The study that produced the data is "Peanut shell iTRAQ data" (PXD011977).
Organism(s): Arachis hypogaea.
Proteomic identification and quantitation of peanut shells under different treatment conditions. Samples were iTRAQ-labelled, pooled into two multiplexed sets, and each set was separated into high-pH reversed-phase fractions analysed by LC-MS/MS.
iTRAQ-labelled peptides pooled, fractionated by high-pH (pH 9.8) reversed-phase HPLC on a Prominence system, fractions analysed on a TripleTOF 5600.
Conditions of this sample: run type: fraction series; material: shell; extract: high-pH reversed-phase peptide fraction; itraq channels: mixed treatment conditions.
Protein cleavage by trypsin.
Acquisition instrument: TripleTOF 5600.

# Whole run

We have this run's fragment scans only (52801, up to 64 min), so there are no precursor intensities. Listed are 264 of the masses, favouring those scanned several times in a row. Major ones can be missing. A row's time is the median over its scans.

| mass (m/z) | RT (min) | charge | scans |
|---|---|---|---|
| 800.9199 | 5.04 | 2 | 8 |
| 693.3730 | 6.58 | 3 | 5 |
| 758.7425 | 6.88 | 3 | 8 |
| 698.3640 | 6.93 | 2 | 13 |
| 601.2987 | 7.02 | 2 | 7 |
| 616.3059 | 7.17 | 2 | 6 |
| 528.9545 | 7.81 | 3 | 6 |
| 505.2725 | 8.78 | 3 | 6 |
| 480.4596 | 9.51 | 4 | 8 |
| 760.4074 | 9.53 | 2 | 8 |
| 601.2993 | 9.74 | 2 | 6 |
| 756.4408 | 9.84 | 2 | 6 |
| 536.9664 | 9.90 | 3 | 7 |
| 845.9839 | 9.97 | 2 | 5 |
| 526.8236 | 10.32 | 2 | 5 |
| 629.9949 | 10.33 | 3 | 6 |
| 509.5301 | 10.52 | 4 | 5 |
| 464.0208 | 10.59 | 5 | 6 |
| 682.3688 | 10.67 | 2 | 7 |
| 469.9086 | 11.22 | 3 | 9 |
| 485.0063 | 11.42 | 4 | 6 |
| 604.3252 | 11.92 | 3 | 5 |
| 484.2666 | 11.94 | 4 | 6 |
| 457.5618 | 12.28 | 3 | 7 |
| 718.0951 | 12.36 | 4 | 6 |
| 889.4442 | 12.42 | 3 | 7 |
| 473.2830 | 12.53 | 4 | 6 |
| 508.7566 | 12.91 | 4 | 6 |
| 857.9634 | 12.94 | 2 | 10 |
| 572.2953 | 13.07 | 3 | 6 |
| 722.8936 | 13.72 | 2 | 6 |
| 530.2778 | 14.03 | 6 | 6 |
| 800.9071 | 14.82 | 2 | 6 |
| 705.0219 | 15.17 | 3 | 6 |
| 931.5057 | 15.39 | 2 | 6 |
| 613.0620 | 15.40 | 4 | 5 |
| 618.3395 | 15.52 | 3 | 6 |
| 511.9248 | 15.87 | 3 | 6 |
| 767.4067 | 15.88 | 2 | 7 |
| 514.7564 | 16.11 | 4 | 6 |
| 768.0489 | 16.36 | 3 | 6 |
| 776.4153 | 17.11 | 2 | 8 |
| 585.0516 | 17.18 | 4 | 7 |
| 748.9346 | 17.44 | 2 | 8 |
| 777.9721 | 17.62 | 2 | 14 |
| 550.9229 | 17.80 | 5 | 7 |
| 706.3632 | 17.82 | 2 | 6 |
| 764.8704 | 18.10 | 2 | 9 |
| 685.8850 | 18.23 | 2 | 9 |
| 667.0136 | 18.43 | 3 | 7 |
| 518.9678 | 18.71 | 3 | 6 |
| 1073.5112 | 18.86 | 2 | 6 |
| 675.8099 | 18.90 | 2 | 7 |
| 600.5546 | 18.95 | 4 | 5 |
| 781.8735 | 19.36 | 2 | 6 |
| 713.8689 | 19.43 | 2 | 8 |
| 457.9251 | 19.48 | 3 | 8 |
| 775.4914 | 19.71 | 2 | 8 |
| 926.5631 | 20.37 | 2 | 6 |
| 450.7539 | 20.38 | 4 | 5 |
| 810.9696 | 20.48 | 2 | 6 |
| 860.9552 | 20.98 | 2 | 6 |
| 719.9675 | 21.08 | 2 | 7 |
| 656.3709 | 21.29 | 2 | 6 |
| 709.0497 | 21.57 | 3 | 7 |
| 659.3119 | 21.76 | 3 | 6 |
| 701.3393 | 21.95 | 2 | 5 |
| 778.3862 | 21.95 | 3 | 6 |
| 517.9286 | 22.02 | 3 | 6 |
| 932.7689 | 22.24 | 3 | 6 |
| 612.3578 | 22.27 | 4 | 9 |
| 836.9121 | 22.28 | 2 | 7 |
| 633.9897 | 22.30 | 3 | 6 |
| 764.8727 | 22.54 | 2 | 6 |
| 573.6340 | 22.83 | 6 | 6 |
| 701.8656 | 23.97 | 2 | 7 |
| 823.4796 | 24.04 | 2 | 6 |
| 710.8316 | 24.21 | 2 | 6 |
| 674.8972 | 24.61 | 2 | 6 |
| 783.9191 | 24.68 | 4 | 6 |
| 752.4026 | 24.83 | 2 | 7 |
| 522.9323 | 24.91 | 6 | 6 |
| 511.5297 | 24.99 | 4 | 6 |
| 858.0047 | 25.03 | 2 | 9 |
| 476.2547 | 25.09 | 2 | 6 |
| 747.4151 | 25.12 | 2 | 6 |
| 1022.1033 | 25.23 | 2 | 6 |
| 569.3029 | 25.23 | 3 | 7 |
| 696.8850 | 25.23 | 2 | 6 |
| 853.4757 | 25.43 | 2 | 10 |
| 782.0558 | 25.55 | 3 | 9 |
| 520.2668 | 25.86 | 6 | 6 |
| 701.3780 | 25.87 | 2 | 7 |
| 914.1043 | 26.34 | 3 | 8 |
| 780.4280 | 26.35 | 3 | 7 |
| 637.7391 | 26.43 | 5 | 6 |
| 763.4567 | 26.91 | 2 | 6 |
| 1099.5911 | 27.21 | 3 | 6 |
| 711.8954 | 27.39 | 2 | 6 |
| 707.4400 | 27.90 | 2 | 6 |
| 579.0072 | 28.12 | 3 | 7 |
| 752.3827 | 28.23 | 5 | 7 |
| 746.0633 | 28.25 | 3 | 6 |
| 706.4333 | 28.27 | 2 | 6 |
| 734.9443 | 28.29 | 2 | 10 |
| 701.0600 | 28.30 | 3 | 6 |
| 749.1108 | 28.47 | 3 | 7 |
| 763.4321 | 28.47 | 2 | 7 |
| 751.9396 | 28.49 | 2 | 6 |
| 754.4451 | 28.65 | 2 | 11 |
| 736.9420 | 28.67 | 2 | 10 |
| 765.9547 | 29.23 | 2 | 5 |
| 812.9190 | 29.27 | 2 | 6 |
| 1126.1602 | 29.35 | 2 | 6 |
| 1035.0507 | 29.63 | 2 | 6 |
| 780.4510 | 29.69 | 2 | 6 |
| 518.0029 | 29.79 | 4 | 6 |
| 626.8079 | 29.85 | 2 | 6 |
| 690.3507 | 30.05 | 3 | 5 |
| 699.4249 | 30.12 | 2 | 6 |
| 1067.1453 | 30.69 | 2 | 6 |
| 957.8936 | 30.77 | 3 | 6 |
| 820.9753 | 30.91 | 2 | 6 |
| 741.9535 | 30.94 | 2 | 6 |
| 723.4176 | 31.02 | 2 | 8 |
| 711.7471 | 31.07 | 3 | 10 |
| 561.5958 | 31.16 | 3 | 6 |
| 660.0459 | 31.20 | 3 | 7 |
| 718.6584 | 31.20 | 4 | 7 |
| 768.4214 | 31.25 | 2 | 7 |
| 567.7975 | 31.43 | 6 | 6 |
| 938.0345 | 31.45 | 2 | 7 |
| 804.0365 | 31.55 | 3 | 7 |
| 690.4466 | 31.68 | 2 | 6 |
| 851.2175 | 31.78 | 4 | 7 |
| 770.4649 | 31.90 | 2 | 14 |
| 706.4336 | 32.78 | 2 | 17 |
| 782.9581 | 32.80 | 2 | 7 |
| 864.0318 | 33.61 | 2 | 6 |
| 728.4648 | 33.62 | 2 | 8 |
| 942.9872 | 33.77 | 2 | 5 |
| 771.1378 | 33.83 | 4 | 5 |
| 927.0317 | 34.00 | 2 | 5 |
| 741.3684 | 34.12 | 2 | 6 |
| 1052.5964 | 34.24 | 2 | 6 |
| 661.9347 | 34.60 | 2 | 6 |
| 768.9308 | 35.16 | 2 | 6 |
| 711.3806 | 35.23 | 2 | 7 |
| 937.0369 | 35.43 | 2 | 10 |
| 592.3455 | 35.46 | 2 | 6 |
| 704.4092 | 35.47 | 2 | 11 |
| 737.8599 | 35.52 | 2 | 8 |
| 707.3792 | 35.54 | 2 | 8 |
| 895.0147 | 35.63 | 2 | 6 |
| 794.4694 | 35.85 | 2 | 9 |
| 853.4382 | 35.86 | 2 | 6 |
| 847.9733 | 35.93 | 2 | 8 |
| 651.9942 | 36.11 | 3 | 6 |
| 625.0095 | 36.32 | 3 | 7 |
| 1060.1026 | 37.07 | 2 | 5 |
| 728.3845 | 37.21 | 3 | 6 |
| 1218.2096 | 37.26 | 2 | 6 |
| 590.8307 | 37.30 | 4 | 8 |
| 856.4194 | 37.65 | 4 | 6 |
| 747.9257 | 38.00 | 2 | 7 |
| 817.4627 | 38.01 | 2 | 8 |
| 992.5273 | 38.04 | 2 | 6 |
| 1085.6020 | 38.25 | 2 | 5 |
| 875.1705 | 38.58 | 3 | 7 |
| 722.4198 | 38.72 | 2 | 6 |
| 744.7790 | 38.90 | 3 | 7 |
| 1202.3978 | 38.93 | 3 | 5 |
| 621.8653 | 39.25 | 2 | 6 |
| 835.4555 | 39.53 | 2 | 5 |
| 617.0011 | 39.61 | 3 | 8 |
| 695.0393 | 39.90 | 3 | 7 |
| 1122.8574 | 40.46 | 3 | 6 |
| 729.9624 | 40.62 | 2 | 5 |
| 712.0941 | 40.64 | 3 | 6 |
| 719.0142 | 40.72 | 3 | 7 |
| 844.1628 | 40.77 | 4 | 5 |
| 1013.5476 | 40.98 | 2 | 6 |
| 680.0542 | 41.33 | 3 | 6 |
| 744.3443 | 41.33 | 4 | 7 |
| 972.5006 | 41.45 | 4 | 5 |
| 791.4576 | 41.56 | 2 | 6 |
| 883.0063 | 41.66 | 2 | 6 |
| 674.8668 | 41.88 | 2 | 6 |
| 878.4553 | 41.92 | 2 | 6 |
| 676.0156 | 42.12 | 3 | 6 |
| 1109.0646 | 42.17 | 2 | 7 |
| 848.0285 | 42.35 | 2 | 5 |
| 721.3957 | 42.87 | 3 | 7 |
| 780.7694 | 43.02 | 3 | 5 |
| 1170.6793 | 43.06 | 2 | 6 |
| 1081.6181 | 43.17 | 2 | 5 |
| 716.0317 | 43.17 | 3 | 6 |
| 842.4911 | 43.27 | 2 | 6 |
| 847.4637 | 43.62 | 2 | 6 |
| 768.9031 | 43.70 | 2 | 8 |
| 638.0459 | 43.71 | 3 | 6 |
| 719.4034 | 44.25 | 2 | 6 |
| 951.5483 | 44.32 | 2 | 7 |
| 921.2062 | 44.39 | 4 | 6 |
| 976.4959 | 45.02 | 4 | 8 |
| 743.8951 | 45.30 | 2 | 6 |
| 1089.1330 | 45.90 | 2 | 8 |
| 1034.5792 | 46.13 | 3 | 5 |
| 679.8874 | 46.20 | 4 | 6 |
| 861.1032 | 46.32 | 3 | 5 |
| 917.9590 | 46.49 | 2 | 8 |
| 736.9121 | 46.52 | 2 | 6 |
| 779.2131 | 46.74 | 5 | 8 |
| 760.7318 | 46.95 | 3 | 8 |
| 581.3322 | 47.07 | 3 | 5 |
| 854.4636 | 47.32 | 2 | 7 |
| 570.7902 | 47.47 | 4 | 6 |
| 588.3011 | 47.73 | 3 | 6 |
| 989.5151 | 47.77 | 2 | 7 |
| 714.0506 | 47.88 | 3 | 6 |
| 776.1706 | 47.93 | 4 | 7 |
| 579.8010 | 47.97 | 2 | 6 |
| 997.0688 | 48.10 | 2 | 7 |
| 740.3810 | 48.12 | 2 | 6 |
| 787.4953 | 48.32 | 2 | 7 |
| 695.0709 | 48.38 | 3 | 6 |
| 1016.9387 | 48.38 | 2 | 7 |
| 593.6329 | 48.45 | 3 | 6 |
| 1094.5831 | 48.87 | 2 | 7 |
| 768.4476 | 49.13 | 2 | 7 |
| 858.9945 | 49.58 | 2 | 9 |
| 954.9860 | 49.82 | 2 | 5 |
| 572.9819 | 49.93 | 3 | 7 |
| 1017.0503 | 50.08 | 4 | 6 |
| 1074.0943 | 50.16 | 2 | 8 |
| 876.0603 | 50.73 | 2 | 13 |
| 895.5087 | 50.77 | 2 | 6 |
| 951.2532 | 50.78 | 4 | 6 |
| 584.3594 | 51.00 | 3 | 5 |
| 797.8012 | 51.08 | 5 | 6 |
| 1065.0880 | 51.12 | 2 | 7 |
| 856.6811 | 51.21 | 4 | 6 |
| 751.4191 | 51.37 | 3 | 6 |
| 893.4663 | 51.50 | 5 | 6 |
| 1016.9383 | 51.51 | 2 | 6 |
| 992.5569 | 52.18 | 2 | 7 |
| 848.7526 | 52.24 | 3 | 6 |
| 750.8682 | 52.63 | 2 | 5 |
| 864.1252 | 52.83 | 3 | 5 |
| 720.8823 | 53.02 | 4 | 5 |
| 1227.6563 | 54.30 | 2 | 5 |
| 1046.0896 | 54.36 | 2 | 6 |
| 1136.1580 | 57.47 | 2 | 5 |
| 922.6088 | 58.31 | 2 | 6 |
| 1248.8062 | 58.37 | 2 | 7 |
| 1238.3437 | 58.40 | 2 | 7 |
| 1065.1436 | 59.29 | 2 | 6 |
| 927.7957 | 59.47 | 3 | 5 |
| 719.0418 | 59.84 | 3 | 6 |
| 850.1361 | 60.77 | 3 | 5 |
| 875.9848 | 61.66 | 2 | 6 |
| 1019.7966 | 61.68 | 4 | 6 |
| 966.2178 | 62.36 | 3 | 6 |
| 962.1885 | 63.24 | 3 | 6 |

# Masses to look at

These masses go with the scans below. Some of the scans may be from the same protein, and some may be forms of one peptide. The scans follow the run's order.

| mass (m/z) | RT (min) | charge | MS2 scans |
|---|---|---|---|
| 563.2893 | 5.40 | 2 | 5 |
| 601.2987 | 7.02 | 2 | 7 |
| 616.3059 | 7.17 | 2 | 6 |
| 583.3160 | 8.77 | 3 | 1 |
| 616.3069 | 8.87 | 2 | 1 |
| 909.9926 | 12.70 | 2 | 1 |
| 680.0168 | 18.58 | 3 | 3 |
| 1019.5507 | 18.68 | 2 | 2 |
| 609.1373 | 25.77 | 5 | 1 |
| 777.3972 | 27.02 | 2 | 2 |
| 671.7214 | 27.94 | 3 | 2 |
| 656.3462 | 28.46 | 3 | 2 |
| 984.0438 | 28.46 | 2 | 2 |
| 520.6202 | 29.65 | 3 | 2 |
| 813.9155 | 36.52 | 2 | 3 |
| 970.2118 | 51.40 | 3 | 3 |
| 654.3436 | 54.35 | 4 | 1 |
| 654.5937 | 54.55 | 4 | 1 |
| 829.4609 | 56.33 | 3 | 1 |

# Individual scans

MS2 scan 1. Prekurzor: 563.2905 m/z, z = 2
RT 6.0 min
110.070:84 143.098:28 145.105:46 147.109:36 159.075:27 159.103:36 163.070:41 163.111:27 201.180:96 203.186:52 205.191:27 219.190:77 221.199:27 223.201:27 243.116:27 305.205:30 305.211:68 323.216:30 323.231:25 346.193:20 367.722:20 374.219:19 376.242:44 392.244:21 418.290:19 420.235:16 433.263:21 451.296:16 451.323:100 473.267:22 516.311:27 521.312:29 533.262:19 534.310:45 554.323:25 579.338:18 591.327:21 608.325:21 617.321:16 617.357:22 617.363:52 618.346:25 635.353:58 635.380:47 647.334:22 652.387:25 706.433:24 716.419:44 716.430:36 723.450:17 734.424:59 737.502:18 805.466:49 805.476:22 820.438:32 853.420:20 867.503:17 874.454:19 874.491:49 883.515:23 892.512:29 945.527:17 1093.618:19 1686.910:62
ID: (itraq8)-AGTTVASASG (confidence 99%)
Protein: Glutaredoxin (Ahy_A06g029944, A0A445CUP0)
Peak identities:
| m/z | ion |
|---|---|
| 163.07 | y2 |
| 376.24 | b1 |
| 433.26 | b2 |
| 534.31 | b3 |
| 635.35 | b4 |
| 734.42 | b5 |
| 805.48 | b6 |
| 892.51 | b7 |
| 516.31 | b3-H2O |
| 617.36 | b4-H2O |
| 716.43 | b5-H2O |
| 874.49 | b7-H2O |
| 945.53 | b8-H2O |
| 706.43 | a5 |
| 305.21 | whole tag |

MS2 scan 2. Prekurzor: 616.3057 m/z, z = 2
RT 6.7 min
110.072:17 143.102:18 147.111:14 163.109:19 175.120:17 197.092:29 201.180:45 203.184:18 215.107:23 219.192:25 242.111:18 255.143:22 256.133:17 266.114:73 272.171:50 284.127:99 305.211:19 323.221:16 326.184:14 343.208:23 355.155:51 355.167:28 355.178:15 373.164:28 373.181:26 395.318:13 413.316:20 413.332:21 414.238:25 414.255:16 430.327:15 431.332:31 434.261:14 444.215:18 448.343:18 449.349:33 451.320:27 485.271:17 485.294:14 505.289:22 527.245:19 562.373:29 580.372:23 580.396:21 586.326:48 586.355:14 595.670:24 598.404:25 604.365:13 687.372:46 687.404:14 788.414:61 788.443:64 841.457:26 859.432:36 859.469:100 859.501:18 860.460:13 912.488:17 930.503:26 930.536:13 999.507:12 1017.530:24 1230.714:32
ID: (ac)-ATSAATTTAAAPR (confidence 99%)
Protein: Small ribosomal subunit protein uS2 (Ahy_A07g036017, A0A445CF09)
Peak identities:
| m/z | ion |
|---|---|
| 175.12 | y1 |
| 272.17 | y2 |
| 343.21 | y3 |
| 414.24 | y4 |
| 586.33 | y6 |
| 687.37 | y7 |
| 788.41 | y8 |
| 859.47 | y9 |
| 930.50 | y10 |
| 1017.53 | y11 |
| 444.22 | b5 |
| 255.14 | y2-NH3 |
| 326.18 | y3-NH3 |
| 841.46 | y9-H2O |
| 912.49 | y10-H2O |
| 999.51 | y11-H2O |
| 197.09 | b2-H2O |
| 284.13 | b3-H2O |
| 355.16 | b4-H2O |
| 527.25 | b6-H2O |

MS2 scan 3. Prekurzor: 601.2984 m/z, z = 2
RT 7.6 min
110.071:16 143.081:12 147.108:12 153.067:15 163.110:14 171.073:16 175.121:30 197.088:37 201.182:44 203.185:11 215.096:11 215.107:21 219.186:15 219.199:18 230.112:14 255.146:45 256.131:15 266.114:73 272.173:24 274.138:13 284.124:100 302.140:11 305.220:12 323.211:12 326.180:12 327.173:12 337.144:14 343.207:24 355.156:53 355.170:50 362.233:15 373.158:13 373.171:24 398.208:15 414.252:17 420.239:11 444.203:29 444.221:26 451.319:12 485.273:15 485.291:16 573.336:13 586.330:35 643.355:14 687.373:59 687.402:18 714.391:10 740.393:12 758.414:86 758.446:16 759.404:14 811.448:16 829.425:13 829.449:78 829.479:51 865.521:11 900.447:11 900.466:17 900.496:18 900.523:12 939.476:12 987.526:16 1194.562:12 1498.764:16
ID: (ac)-ATSAAATTAAAPR (confidence 99%)
Protein: a variant or close relative of Small ribosomal subunit protein uS2 (Ahy_A07g036017, A0A445CF09)
Peak identities:
| m/z | ion |
|---|---|
| 175.12 | y1 |
| 272.17 | y2 |
| 343.21 | y3 |
| 414.25 | y4 |
| 485.29 | y5 |
| 586.33 | y6 |
| 687.37 | y7 |
| 758.41 | y8 |
| 829.45 | y9 |
| 900.50 | y10 |
| 987.53 | y11 |
| 302.14 | b3 |
| 373.17 | b4 |
| 444.20 | b5 |
| 255.15 | y2-NH3 |
| 326.18 | y3-NH3 |
| 740.39 | y8-H2O |
| 811.45 | y9-H2O |
| 197.09 | b2-H2O |
| 284.12 | b3-H2O |
| 355.16 | b4-H2O |
| 274.14 | a3 |
| 143.08 | internal AA |
| 230.11 | internal SAA |

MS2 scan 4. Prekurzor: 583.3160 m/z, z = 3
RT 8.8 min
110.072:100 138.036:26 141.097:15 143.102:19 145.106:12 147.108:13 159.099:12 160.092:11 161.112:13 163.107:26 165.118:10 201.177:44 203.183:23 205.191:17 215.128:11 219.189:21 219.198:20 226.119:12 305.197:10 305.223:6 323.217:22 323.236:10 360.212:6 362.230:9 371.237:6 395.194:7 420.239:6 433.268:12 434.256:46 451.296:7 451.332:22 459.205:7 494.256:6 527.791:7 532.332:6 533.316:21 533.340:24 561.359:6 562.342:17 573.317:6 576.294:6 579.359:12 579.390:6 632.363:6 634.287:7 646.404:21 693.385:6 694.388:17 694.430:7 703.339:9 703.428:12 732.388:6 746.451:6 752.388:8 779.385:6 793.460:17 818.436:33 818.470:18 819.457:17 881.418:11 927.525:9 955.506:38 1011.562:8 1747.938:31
ID: (itraq8)-EVLGDHVDQK(itraq8) (confidence 85%); else other (confidence 15%)
Protein: Alanine--tRNA ligase (Ahy_B03g067845, A0A445A7V3)
Peak identities:
| m/z | ion |
|---|---|
| 694.39 | y3 |
| 793.46 | y4 |
| 434.26 | b1 |
| 533.32 | b2 |
| 646.40 | b3 |
| 703.43 | b4 |
| 818.47 | b5 |
| 955.51 | b6 |
| 527.79 | b7++ |
| 561.36 | y2-H2O |
| 562.34 | y2-NH3 |
| 576.29 | b8-H2O++ |
| 110.07 | Imm-H |

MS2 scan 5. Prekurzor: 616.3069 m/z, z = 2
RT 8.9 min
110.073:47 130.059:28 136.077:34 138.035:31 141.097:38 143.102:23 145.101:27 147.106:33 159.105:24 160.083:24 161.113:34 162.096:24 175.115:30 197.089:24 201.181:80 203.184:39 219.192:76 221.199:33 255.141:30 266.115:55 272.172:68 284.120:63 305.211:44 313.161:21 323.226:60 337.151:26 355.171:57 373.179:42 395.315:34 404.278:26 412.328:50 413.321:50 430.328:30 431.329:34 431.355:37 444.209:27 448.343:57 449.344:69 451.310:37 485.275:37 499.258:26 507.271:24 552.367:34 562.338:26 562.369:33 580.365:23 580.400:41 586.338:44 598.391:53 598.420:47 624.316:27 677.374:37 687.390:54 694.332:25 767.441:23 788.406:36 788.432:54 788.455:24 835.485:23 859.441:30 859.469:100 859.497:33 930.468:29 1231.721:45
The same precursor as scan 2, but 2 min later. The peaks in common include scan 2's b5, y2, y6, y8 and y9.
ID: (ac)-ATSAATTTAAAPR (confidence 99%)
Protein: Small ribosomal subunit protein uS2 (Ahy_A07g036017, A0A445CF09)
Peak identities:
| m/z | ion |
|---|---|
| 272.17 | y2 |
| 485.28 | y5 |
| 586.34 | y6 |
| 687.39 | y7 |
| 788.43 | y8 |
| 859.47 | y9 |
| 373.18 | b4 |
| 444.21 | b5 |
| 255.14 | y2-NH3 |
| 197.09 | b2-H2O |
| 284.12 | b3-H2O |

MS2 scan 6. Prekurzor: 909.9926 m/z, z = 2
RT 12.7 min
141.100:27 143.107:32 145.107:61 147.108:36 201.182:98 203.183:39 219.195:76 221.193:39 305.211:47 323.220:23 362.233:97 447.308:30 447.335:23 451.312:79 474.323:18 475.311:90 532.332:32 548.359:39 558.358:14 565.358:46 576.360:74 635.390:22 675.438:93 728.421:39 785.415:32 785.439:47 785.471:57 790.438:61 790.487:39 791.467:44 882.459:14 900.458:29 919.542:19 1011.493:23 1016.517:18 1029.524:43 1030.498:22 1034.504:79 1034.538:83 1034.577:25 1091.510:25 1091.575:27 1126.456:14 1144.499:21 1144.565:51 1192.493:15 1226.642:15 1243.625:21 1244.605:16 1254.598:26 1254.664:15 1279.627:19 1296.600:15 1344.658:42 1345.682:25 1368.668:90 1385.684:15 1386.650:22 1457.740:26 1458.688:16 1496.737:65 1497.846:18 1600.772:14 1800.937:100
ID: (itraq8)-GLTVDEDGYNK(itraq8) (confidence 99%)
Protein: Alanine--tRNA ligase (Ahy_B03g067845, A0A445A7V3)
Peak identities:
| m/z | ion |
|---|---|
| 451.31 | y1 |
| 565.36 | y2 |
| 728.42 | y3 |
| 785.44 | y4 |
| 900.46 | y5 |
| 1029.52 | y6 |
| 1144.57 | y7 |
| 1243.63 | y8 |
| 1344.66 | y9 |
| 1457.74 | y10 |
| 362.23 | b1 |
| 475.31 | b2 |
| 576.36 | b3 |
| 675.44 | b4 |
| 1034.54 | b7 |
| 1254.60 | b9 |
| 1368.67 | b10 |
| 882.46 | y5-H2O |
| 1011.49 | y6-H2O |
| 558.36 | b3-H2O |
| 1016.52 | b7-H2O |
| 305.21 | whole tag |

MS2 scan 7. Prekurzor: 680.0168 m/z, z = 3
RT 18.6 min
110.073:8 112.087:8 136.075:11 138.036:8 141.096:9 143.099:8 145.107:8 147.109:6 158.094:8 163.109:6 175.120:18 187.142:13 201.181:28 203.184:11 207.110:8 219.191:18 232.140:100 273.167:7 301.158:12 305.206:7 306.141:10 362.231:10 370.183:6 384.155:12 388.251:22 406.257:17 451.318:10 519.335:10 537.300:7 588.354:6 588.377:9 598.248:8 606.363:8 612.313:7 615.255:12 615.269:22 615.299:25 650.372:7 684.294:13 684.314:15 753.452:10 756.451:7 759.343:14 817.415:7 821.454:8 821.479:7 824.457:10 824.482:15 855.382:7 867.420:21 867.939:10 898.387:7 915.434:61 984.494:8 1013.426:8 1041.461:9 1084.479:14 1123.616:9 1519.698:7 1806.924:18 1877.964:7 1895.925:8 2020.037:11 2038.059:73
ID: (itraq8)-TLSFAIADGSRPGNDGR (confidence 90%)
Protein: Alanine--tRNA ligase (Ahy_B03g067845, A0A445A7V3)
Peak identities:
| m/z | ion |
|---|---|
| 175.12 | y1 |
| 232.14 | y2 |
| 915.43 | y9 |
| 1519.70 | y15 |
| 406.26 | b1 |
| 519.34 | b2 |
| 753.45 | b4 |
| 824.48 | b5 |
| 1123.62 | b8 |
| 1806.92 | b15 |
| 158.09 | y1-NH3 |
| 598.25 | y6-NH3 |
| 1013.43 | y10-NH3 |
| 1084.48 | y11-NH3 |
| 588.38 | b3-H2O |
| 2038.06 | precursor |
| 301.16 | internal GSR |
| 306.14 | internal SFA |
| 112.09 | Imm-R-NH3 |

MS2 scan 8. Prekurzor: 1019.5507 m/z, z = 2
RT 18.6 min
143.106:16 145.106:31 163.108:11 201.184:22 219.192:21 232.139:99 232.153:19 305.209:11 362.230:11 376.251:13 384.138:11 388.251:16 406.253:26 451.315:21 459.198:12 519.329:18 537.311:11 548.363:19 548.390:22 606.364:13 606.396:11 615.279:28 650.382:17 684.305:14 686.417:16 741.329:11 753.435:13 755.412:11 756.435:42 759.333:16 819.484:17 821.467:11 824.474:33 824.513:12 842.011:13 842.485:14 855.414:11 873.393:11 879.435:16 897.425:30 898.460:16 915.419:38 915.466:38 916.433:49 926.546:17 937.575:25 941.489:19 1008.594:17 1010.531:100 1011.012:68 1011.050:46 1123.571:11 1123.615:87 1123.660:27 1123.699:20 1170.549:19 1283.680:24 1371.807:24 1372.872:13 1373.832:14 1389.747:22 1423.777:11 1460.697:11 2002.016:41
Same neutral mass as scan 7, at another charge and at about the same time. Recurring here: scan 7's b1, b4, b5, b8, y2 and y9.
ID: (itraq8)-TLSFAIADGSRPGNDGR (confidence 99%)
Protein: Alanine--tRNA ligase (Ahy_B03g067845, A0A445A7V3)
Peak identities:
| m/z | ion |
|---|---|
| 232.14 | y2 |
| 615.28 | y6 |
| 915.42 | y9 |
| 406.25 | b1 |
| 606.36 | b3 |
| 753.44 | b4 |
| 824.47 | b5 |
| 937.58 | b6 |
| 1008.59 | b7 |
| 1123.62 | b8 |
| 1423.78 | b11 |
| 897.43 | y9-H2O |
| 1010.53 | precursor-H2O++ |
| 1011.01 | precursor-NH3++ |
| 305.21 | whole tag |

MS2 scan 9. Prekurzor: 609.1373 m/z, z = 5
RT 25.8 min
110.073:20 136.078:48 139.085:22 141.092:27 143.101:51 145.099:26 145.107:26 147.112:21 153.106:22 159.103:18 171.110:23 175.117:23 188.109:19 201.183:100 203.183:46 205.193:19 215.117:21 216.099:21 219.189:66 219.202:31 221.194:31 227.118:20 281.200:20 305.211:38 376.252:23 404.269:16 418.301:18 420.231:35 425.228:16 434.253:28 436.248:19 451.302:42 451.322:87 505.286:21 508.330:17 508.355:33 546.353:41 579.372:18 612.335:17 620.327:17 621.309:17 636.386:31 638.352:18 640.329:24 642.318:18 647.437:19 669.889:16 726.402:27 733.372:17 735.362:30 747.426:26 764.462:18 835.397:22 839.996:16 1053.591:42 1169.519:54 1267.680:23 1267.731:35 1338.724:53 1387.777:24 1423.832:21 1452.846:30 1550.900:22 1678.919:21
ID: (itraq8)-DSGGK(itraq8)VDALVAGIGTGGTIQGAGK(itraq8) (confidence 90%)
Protein: Tryptophan synthase beta chain-like PALP domain-containing protein (Ahy_A09g044331, A0A445BJV5)
Peak identities:
| m/z | ion |
|---|---|
| 451.32 | y1 |
| 508.33 | y2 |
| 579.37 | y3 |
| 636.39 | y4 |
| 764.46 | y5 |
| 621.31 | b4 |
| 1267.73 | b7 |
| 1338.72 | b8 |
| 669.89 | b8++ |
| 1550.90 | b10 |
| 840.00 | b12++ |
| 1267.68 | b22++ |
| 747.43 | y5-NH3 |
| 216.10 | internal GTG |
| 305.21 | whole tag |

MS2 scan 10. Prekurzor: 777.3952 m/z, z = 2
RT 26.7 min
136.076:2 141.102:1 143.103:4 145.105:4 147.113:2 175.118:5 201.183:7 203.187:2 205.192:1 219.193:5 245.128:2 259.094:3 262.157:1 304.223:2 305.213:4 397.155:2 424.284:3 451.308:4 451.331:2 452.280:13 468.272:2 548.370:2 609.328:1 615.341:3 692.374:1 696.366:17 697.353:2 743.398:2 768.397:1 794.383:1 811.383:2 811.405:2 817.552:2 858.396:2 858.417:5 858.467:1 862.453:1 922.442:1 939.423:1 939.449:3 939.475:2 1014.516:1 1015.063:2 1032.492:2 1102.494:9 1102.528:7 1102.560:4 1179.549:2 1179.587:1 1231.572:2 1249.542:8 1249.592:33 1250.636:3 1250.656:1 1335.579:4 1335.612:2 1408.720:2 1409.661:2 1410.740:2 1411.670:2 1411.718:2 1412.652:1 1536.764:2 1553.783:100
ID: (itraq8)-FYQDSSFLSR (confidence 99%)
Protein: Ras GTPase-activating protein-binding protein (Ahy_B01g056636, A0A445AZ83)
Peak identities:
| m/z | ion |
|---|---|
| 175.12 | y1 |
| 609.33 | y5 |
| 696.37 | y6 |
| 811.41 | y7 |
| 939.45 | y8 |
| 1102.53 | y9 |
| 452.28 | b1 |
| 615.34 | b2 |
| 743.40 | b3 |
| 858.42 | b4 |
| 1032.49 | b6 |
| 1179.55 | b7 |
| 245.13 | y2-NH3 |
| 424.28 | a1 |
| 768.40 | precursor-H2O++ |
| 1553.78 | precursor |
| 136.08 | Imm-Y |
| 305.21 | whole tag |

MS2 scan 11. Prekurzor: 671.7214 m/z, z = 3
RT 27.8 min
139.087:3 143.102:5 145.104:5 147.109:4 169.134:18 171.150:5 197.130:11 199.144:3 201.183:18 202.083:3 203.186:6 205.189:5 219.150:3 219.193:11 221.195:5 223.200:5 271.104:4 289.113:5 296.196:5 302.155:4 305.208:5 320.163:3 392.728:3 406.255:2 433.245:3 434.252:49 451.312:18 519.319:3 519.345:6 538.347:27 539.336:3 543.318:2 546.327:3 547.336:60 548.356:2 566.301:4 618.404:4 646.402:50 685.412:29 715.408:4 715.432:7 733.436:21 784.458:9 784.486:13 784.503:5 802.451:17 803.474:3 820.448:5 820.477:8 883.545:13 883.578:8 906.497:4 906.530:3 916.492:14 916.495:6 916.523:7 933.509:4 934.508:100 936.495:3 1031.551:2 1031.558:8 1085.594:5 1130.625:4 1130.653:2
ID: (itraq8)-EIVSSNPVVVFSK(itraq8) (confidence 99%)
Protein: Glutaredoxin (Ahy_A06g029944, A0A445CUP0)
Peak identities:
| m/z | ion |
|---|---|
| 451.31 | y1 |
| 538.35 | y2 |
| 685.41 | y3 |
| 784.49 | y4 |
| 883.55 | y5 |
| 434.25 | b1 |
| 547.34 | b2 |
| 646.40 | b3 |
| 733.44 | b4 |
| 820.48 | b5 |
| 934.51 | b6 |
| 1031.56 | b7 |
| 1130.63 | b8 |
| 715.43 | b4-H2O |
| 802.45 | b5-H2O |
| 916.50 | b6-H2O |
| 406.26 | a1 |
| 519.35 | a2 |
| 618.40 | a3 |
| 199.14 | internal VV |
| 289.11 | internal SSN |
| 296.20 | internal PVV |
| 305.21 | whole tag |

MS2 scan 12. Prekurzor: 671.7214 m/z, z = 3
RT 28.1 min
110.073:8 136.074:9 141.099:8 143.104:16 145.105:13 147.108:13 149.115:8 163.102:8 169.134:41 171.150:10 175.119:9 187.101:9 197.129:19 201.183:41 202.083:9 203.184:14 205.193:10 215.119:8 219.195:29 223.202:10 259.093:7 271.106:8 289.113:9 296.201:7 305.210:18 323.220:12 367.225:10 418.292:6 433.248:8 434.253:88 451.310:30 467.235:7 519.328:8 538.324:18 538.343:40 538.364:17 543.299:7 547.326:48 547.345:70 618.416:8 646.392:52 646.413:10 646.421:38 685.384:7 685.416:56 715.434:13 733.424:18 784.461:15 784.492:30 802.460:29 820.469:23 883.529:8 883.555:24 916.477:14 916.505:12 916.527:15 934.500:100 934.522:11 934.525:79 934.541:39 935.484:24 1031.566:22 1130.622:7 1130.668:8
Same precursor as scan 11 and at about the same time. Recurring here: scan 11's b6, b7, b8, y1, y2, y3, y4 and y5.
ID: (itraq8)-EIVSSNPVVVFSK(itraq8) (confidence 99%)
Protein: Glutaredoxin (Ahy_A06g029944, A0A445CUP0)
Peak identities:
| m/z | ion |
|---|---|
| 451.31 | y1 |
| 538.34 | y2 |
| 685.42 | y3 |
| 784.49 | y4 |
| 883.56 | y5 |
| 434.25 | b1 |
| 547.35 | b2 |
| 646.41 | b3 |
| 820.47 | b5 |
| 934.52 | b6 |
| 1031.57 | b7 |
| 1130.62 | b8 |
| 715.43 | b4-H2O |
| 802.46 | b5-H2O |
| 916.51 | b6-H2O |
| 618.42 | a3 |
| 289.11 | internal SSN |
| 305.21 | whole tag |

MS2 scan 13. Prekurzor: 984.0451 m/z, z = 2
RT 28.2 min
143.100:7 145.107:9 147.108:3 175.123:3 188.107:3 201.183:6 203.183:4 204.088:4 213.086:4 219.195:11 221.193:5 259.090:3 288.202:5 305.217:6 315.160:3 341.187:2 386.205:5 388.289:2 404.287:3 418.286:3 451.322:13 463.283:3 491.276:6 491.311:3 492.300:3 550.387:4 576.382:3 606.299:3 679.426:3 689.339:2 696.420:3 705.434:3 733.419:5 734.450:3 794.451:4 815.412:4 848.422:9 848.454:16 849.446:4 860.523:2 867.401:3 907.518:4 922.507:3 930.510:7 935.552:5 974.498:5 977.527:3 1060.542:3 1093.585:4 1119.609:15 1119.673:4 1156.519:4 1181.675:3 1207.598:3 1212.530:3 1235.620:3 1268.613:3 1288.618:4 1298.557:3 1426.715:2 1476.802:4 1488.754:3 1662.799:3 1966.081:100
ID: (itraq8)-WLEDPDVEEVK(itraq8) (confidence 99%)
Protein: Prolyl endopeptidase (Ahy_A07g034786, A0A445CCQ1)
Peak identities:
| m/z | ion |
|---|---|
| 451.32 | y1 |
| 550.39 | y2 |
| 679.43 | y3 |
| 1119.61 | y7 |
| 1476.80 | y10 |
| 733.42 | b3 |
| 848.45 | b4 |
| 1060.54 | b6 |
| 1288.62 | b8 |
| 576.38 | a2 |
| 705.43 | a3 |

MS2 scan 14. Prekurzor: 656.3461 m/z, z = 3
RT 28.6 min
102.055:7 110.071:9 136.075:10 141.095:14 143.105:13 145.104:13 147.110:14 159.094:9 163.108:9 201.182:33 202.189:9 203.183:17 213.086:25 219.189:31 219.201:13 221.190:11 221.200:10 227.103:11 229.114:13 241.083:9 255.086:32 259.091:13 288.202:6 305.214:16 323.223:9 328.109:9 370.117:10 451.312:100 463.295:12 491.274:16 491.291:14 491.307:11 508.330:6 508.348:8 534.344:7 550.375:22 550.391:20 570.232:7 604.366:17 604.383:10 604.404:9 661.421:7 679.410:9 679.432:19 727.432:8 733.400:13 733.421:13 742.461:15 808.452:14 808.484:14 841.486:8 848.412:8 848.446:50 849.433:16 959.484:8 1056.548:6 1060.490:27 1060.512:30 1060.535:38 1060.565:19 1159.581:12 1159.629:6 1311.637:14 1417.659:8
The same neutral mass as scan 13, at another charge and at about the same time. The peaks in common include that scan's b3, b4, b6, y1, y2 and y3.
ID: (itraq8)-WLEDPDVEEVK(itraq8) (confidence 99%)
Protein: Prolyl endopeptidase (Ahy_A07g034786, A0A445CCQ1)
Peak identities:
| m/z | ion |
|---|---|
| 451.31 | y1 |
| 550.39 | y2 |
| 679.43 | y3 |
| 808.48 | y4 |
| 491.29 | b1 |
| 604.38 | b2 |
| 733.42 | b3 |
| 848.45 | b4 |
| 1060.54 | b6 |
| 1159.58 | b7 |
| 1417.66 | b9 |
| 661.42 | y3-H2O |
| 463.30 | a1 |
| 102.06 | Imm-E |
| 159.09 | Imm-W |
| 305.21 | whole tag |

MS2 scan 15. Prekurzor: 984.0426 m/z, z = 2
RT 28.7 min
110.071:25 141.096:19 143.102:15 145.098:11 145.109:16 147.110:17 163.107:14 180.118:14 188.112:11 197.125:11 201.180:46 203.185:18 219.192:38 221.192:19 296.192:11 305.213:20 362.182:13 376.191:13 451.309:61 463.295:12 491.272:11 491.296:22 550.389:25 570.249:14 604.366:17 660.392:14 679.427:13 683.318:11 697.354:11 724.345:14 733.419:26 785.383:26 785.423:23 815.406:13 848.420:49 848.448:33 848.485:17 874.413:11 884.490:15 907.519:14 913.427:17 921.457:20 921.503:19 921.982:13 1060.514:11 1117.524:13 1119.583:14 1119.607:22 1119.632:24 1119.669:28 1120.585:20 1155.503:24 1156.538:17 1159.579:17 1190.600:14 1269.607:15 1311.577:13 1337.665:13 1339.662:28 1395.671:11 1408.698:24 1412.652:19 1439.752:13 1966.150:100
The same precursor as scan 13. Shared peaks include that scan's b3, b4, y2, y3 and y7.
ID: (itraq8)-WLEDPDVEEVK(itraq8) (confidence 99%)
Protein: Prolyl endopeptidase (Ahy_A07g034786, A0A445CCQ1)
Peak identities:
| m/z | ion |
|---|---|
| 451.31 | y1 |
| 550.39 | y2 |
| 679.43 | y3 |
| 1119.63 | y7 |
| 491.30 | b1 |
| 604.37 | b2 |
| 733.42 | b3 |
| 848.45 | b4 |
| 1060.51 | b6 |
| 1159.58 | b7 |
| 463.30 | a1 |
| 305.21 | whole tag |

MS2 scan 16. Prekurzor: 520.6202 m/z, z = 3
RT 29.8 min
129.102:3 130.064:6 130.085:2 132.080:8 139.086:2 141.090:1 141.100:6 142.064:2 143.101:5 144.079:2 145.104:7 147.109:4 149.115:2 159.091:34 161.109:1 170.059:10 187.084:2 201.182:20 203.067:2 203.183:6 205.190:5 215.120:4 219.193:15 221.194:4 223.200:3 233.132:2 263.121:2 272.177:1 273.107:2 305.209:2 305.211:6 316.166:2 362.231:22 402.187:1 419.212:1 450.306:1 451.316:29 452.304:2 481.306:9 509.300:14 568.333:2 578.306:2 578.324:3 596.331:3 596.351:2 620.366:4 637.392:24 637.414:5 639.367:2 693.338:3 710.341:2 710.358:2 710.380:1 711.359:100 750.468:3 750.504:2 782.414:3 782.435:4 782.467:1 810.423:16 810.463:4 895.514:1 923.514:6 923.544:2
ID: (itraq8)-GVFDSIGEK(itraq8) (confidence 25%); else other (confidence 75%)
Protein: HMA domain-containing protein (Ahy_Scaffold1g107139, A0A444WUQ7), if the peptide is right
Peak identities:
| m/z | ion |
|---|---|
| 451.32 | y1 |
| 637.39 | y3 |
| 750.47 | y4 |
| 362.23 | b1 |
| 810.42 | b5 |
| 923.51 | b6 |
| 620.37 | y3-NH3 |
| 782.44 | a5 |
| 895.51 | a6 |
| 305.21 | whole tag |

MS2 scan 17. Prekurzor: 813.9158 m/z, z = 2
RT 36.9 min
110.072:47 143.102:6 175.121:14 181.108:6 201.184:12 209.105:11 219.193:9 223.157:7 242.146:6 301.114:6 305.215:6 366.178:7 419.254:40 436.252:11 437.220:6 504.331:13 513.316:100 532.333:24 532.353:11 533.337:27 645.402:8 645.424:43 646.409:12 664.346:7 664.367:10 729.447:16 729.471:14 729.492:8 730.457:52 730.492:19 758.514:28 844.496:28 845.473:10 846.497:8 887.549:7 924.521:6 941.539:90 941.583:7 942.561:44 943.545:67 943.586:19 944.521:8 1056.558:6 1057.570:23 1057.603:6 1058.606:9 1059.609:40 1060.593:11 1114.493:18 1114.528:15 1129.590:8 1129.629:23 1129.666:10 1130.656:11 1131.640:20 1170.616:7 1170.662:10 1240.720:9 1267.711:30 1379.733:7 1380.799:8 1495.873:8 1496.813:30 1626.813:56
ID: (itraq8)-MLDMGFDPQIR (confidence 90%)
Protein: RNA helicase (Ahy_A08g038947, A0A445BUS5)
Peak identities:
| m/z | ion |
|---|---|
| 175.12 | y1 |
| 513.32 | y4 |
| 436.25 | b1 |
| 664.37 | b3 |
| 1114.53 | b7 |
| 305.22 | whole tag |

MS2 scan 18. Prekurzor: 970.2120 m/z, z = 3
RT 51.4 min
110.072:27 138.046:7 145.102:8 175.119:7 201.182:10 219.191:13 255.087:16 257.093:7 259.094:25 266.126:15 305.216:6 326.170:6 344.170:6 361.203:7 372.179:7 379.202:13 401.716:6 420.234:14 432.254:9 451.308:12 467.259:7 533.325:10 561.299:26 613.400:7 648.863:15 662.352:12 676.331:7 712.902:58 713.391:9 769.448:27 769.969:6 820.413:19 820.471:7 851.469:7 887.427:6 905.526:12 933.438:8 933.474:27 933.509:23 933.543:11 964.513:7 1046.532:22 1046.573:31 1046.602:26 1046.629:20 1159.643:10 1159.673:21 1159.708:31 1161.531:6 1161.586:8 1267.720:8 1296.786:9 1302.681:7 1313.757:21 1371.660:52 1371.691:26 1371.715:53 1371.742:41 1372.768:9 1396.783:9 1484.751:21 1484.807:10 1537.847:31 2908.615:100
ID: (itraq8)-DLETGLLLHQLPIDIGTVDEVSAR (confidence 99%)
Protein: Prolyl endopeptidase (Ahy_A07g034786, A0A445CCQ1)
Peak identities:
| m/z | ion |
|---|---|
| 175.12 | y1 |
| 432.25 | y4 |
| 561.30 | y5 |
| 676.33 | y6 |
| 933.47 | y9 |
| 1046.53 | y10 |
| 1161.59 | y11 |
| 1371.72 | y13 |
| 1484.81 | y14 |
| 420.23 | b1 |
| 533.33 | b2 |
| 933.51 | b6 |
| 1046.60 | b7 |
| 1159.67 | b8 |
| 712.90 | b10++ |
| 769.45 | b11++ |
| 379.20 | y7-H2O++ |
| 905.53 | a6 |
| 964.51 | precursor-NH3+++ |
| 326.17 | internal PID |
| 110.07 | Imm-H |

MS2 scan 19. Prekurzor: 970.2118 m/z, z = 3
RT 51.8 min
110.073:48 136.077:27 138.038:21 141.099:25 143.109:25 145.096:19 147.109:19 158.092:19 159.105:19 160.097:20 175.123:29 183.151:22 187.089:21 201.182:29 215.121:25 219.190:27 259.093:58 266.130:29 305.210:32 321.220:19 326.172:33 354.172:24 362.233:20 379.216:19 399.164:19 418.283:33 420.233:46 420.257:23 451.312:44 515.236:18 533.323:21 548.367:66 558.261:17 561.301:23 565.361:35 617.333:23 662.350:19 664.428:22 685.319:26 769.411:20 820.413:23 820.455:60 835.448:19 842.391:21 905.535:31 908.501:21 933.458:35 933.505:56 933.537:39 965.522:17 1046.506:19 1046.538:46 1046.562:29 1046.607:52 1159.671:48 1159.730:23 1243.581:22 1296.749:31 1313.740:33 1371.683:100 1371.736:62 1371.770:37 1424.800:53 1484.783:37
The same precursor as scan 18 and at about the same time. The peaks in common include that scan's b6, b7, b8, y5, y9, y10, y13 and y14.
ID: (itraq8)-DLETGLLLHQLPIDIGTVDEVSAR (confidence 90%)
Protein: Prolyl endopeptidase (Ahy_A07g034786, A0A445CCQ1)
Peak identities:
| m/z | ion |
|---|---|
| 561.30 | y5 |
| 933.46 | y9 |
| 1046.54 | y10 |
| 1371.74 | y13 |
| 1484.78 | y14 |
| 420.23 | b1 |
| 533.32 | b2 |
| 933.51 | b6 |
| 1046.61 | b7 |
| 1159.67 | b8 |
| 1296.75 | b9 |
| 1424.80 | b10 |
| 158.09 | y1-NH3 |
| 110.07 | Imm-H |
| 305.21 | whole tag |

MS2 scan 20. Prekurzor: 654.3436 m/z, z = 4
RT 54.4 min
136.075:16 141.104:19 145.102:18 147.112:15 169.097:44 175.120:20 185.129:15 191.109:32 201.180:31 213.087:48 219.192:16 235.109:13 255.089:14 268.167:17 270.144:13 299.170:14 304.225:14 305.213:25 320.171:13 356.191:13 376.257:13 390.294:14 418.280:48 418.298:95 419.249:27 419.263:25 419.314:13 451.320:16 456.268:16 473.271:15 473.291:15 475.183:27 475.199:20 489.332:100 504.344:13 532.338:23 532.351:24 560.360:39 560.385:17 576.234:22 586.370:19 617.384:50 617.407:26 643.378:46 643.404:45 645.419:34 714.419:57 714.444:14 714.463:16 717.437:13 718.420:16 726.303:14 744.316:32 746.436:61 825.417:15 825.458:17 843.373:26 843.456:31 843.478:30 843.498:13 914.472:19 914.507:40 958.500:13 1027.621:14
ID: (itraq8)-LAAGEPDFDTPAPIAEAGINAIR selected as M+1 (confidence 99%)
Protein: Bifunctional aspartate aminotransferase and glutamate/aspartate-prephenate aminotransferase (Ahy_B03g063441, A0A444ZXS5)
Peak identities:
| m/z | ion |
|---|---|
| 175.12 | y1 |
| 473.29 | y4 |
| 586.37 | y5 |
| 643.38 | y6 |
| 714.42 | y7 |
| 914.51 | y9 |
| 418.30 | b1 |
| 489.33 | b2 |
| 560.36 | b3 |
| 617.38 | b4 |
| 746.44 | b5 |
| 843.48 | b6 |
| 958.50 | b7 |
| 825.46 | y8-H2O |
| 270.14 | internal TPA |
| 299.17 | internal INA |
| 356.19 | internal AGIN |
| 475.18 | internal PDFD |
| 305.21 | whole tag |

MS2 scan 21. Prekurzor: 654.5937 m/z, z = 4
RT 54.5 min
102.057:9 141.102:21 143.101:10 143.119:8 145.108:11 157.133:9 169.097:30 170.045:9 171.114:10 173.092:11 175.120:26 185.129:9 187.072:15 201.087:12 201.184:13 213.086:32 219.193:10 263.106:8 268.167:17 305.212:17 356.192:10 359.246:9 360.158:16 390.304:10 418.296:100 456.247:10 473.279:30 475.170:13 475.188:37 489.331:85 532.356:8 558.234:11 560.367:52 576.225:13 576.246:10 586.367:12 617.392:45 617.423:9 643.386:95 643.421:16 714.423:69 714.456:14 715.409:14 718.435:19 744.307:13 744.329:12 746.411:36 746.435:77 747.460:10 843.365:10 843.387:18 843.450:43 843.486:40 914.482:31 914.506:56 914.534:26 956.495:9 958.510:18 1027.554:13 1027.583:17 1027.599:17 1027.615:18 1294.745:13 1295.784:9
ID: (itraq8)-LAAGEPDFDTPAPIAEAGINAIR selected as M+2 (confidence 99%)
Protein: Bifunctional aspartate aminotransferase and glutamate/aspartate-prephenate aminotransferase (Ahy_B03g063441, A0A444ZXS5)
Peak identities:
| m/z | ion |
|---|---|
| 175.12 | y1 |
| 359.25 | y3 |
| 473.28 | y4 |
| 586.37 | y5 |
| 643.39 | y6 |
| 714.42 | y7 |
| 914.51 | y9 |
| 1027.58 | y10 |
| 418.30 | b1 |
| 489.33 | b2 |
| 560.37 | b3 |
| 617.39 | b4 |
| 746.44 | b5 |
| 843.49 | b6 |
| 958.51 | b7 |
| 390.30 | a1 |
| 718.44 | a5 |
| 141.10 | internal PA-CO |
| 143.12 | internal GI-CO |
| 157.13 | internal IA-CO |
| 169.10 | internal PA |
| 171.11 | internal GI |
| 173.09 | internal AE-CO |
| 185.13 | internal IA |
| 187.07 | internal GE |
| 201.09 | internal AE |
| 213.09 | internal PD |
| 356.19 | internal AGIN |
| 576.23 | internal PDFDT |
| 305.21 | whole tag |

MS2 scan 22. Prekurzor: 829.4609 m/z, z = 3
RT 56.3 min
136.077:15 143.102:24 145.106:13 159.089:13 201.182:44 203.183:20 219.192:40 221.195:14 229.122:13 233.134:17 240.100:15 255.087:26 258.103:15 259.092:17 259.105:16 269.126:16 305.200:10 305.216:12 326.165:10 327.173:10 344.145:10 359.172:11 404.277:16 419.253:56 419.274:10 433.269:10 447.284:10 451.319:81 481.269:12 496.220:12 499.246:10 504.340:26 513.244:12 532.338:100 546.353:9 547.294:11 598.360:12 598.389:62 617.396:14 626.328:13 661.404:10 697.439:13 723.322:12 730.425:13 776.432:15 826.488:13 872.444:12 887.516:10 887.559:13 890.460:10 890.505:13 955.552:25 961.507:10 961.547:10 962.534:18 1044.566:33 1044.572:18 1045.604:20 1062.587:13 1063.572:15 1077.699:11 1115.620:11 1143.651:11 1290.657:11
ID: (itraq8)-NLPFNATVEQLEEVFK(itraq8) (confidence 99%)
Protein: Ras GTPase-activating protein-binding protein (Ahy_B01g056636, A0A445AZ83)
Peak identities:
| m/z | ion |
|---|---|
| 451.32 | y1 |
| 598.39 | y2 |
| 826.49 | y4 |
| 955.55 | y5 |
| 419.25 | b1 |
| 532.34 | b2 |
| 890.51 | b5 |
| 961.55 | b6 |
| 1062.59 | b7 |
| 1044.57 | b7-H2O |
| 1143.65 | b8-H2O |
| 504.34 | a2 |
| 359.17 | internal PFN |

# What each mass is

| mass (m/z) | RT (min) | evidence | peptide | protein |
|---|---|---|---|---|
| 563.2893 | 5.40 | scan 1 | (itraq8)-AGTTVASASG | Glutaredoxin (A0A445CUP0) |
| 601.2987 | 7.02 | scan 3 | (ac)-ATSAAATTAAAPR | a variant or close relative of Small ribosomal subunit protein uS2 (A0A445CF09) |
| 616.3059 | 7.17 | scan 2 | (ac)-ATSAATTTAAAPR | Small ribosomal subunit protein uS2 (A0A445CF09) |
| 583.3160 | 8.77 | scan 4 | (itraq8)-EVLGDHVDQK(itraq8) | Alanine--tRNA ligase (A0A445A7V3) |
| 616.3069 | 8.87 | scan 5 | (ac)-ATSAATTTAAAPR | Small ribosomal subunit protein uS2 (A0A445CF09) |
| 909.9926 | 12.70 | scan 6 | (itraq8)-GLTVDEDGYNK(itraq8) | Alanine--tRNA ligase (A0A445A7V3) |
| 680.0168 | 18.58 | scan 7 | (itraq8)-TLSFAIADGSRPGNDGR | Alanine--tRNA ligase (A0A445A7V3) |
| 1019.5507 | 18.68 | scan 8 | (itraq8)-TLSFAIADGSRPGNDGR | Alanine--tRNA ligase (A0A445A7V3) |
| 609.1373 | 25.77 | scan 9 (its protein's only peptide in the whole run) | (itraq8)-DSGGK(itraq8)VDALVAGIGTGGTIQGAGK(itraq8) | Tryptophan synthase beta chain-like PALP domain-containing protein (A0A445BJV5) (rests on one peptide) |
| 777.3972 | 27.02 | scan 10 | (itraq8)-FYQDSSFLSR | Ras GTPase-activating protein-binding protein (A0A445AZ83) |
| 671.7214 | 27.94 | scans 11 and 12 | (itraq8)-EIVSSNPVVVFSK(itraq8) | Glutaredoxin (A0A445CUP0) |
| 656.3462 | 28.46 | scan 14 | (itraq8)-WLEDPDVEEVK(itraq8) | Prolyl endopeptidase (A0A445CCQ1) |
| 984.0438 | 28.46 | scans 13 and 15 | (itraq8)-WLEDPDVEEVK(itraq8) | Prolyl endopeptidase (A0A445CCQ1) |
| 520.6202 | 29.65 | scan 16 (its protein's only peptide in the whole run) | (itraq8)-GVFDSIGEK(itraq8) (only a guess) | HMA domain-containing protein (A0A444WUQ7), if the peptide is right (rests on one peptide) |
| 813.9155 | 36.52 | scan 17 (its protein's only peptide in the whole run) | (itraq8)-MLDMGFDPQIR | RNA helicase (A0A445BUS5) (rests on one peptide) |
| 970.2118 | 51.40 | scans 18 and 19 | (itraq8)-DLETGLLLHQLPIDIGTVDEVSAR | Prolyl endopeptidase (A0A445CCQ1) |
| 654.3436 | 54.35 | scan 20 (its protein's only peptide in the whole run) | (itraq8)-LAAGEPDFDTPAPIAEAGINAIR selected as M+1 | Bifunctional aspartate aminotransferase and glutamate/aspartate-prephenate aminotransferase (A0A444ZXS5) (rests on one peptide) |
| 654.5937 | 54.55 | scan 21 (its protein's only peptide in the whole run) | (itraq8)-LAAGEPDFDTPAPIAEAGINAIR selected as M+2 | Bifunctional aspartate aminotransferase and glutamate/aspartate-prephenate aminotransferase (A0A444ZXS5) (rests on one peptide) |
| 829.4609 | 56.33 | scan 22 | (itraq8)-NLPFNATVEQLEEVFK(itraq8) | Ras GTPase-activating protein-binding protein (A0A445AZ83) |

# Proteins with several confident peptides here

- Scans 1, 11 and 12: 2 peptides of Glutaredoxin (Ahy_A06g029944, A0A445CUP0). These scans cover residues 8-20 and 200-209 of its 209 residues.
- Scans 2, 3 and 5: 2 peptides of Small ribosomal subunit protein uS2 (Ahy_A07g036017, A0A445CF09) or of its close relatives.
- Scans 4, 6, 7 and 8: 3 peptides of Alanine--tRNA ligase (Ahy_B03g067845, A0A445A7V3). These scans cover residues 361-377, 469-479 and 639-648 of its 1048 residues.
- Scans 10 and 22: 2 peptides of Ras GTPase-activating protein-binding protein (Ahy_B01g056636, A0A445AZ83). These scans cover residues 39-48 and 308-323 of its 465 residues.
- Scans 13, 14, 15, 18 and 19: 2 peptides of Prolyl endopeptidase (Ahy_A07g034786, A0A445CCQ1). These scans cover residues 83-93 and 539-562 of its 891 residues.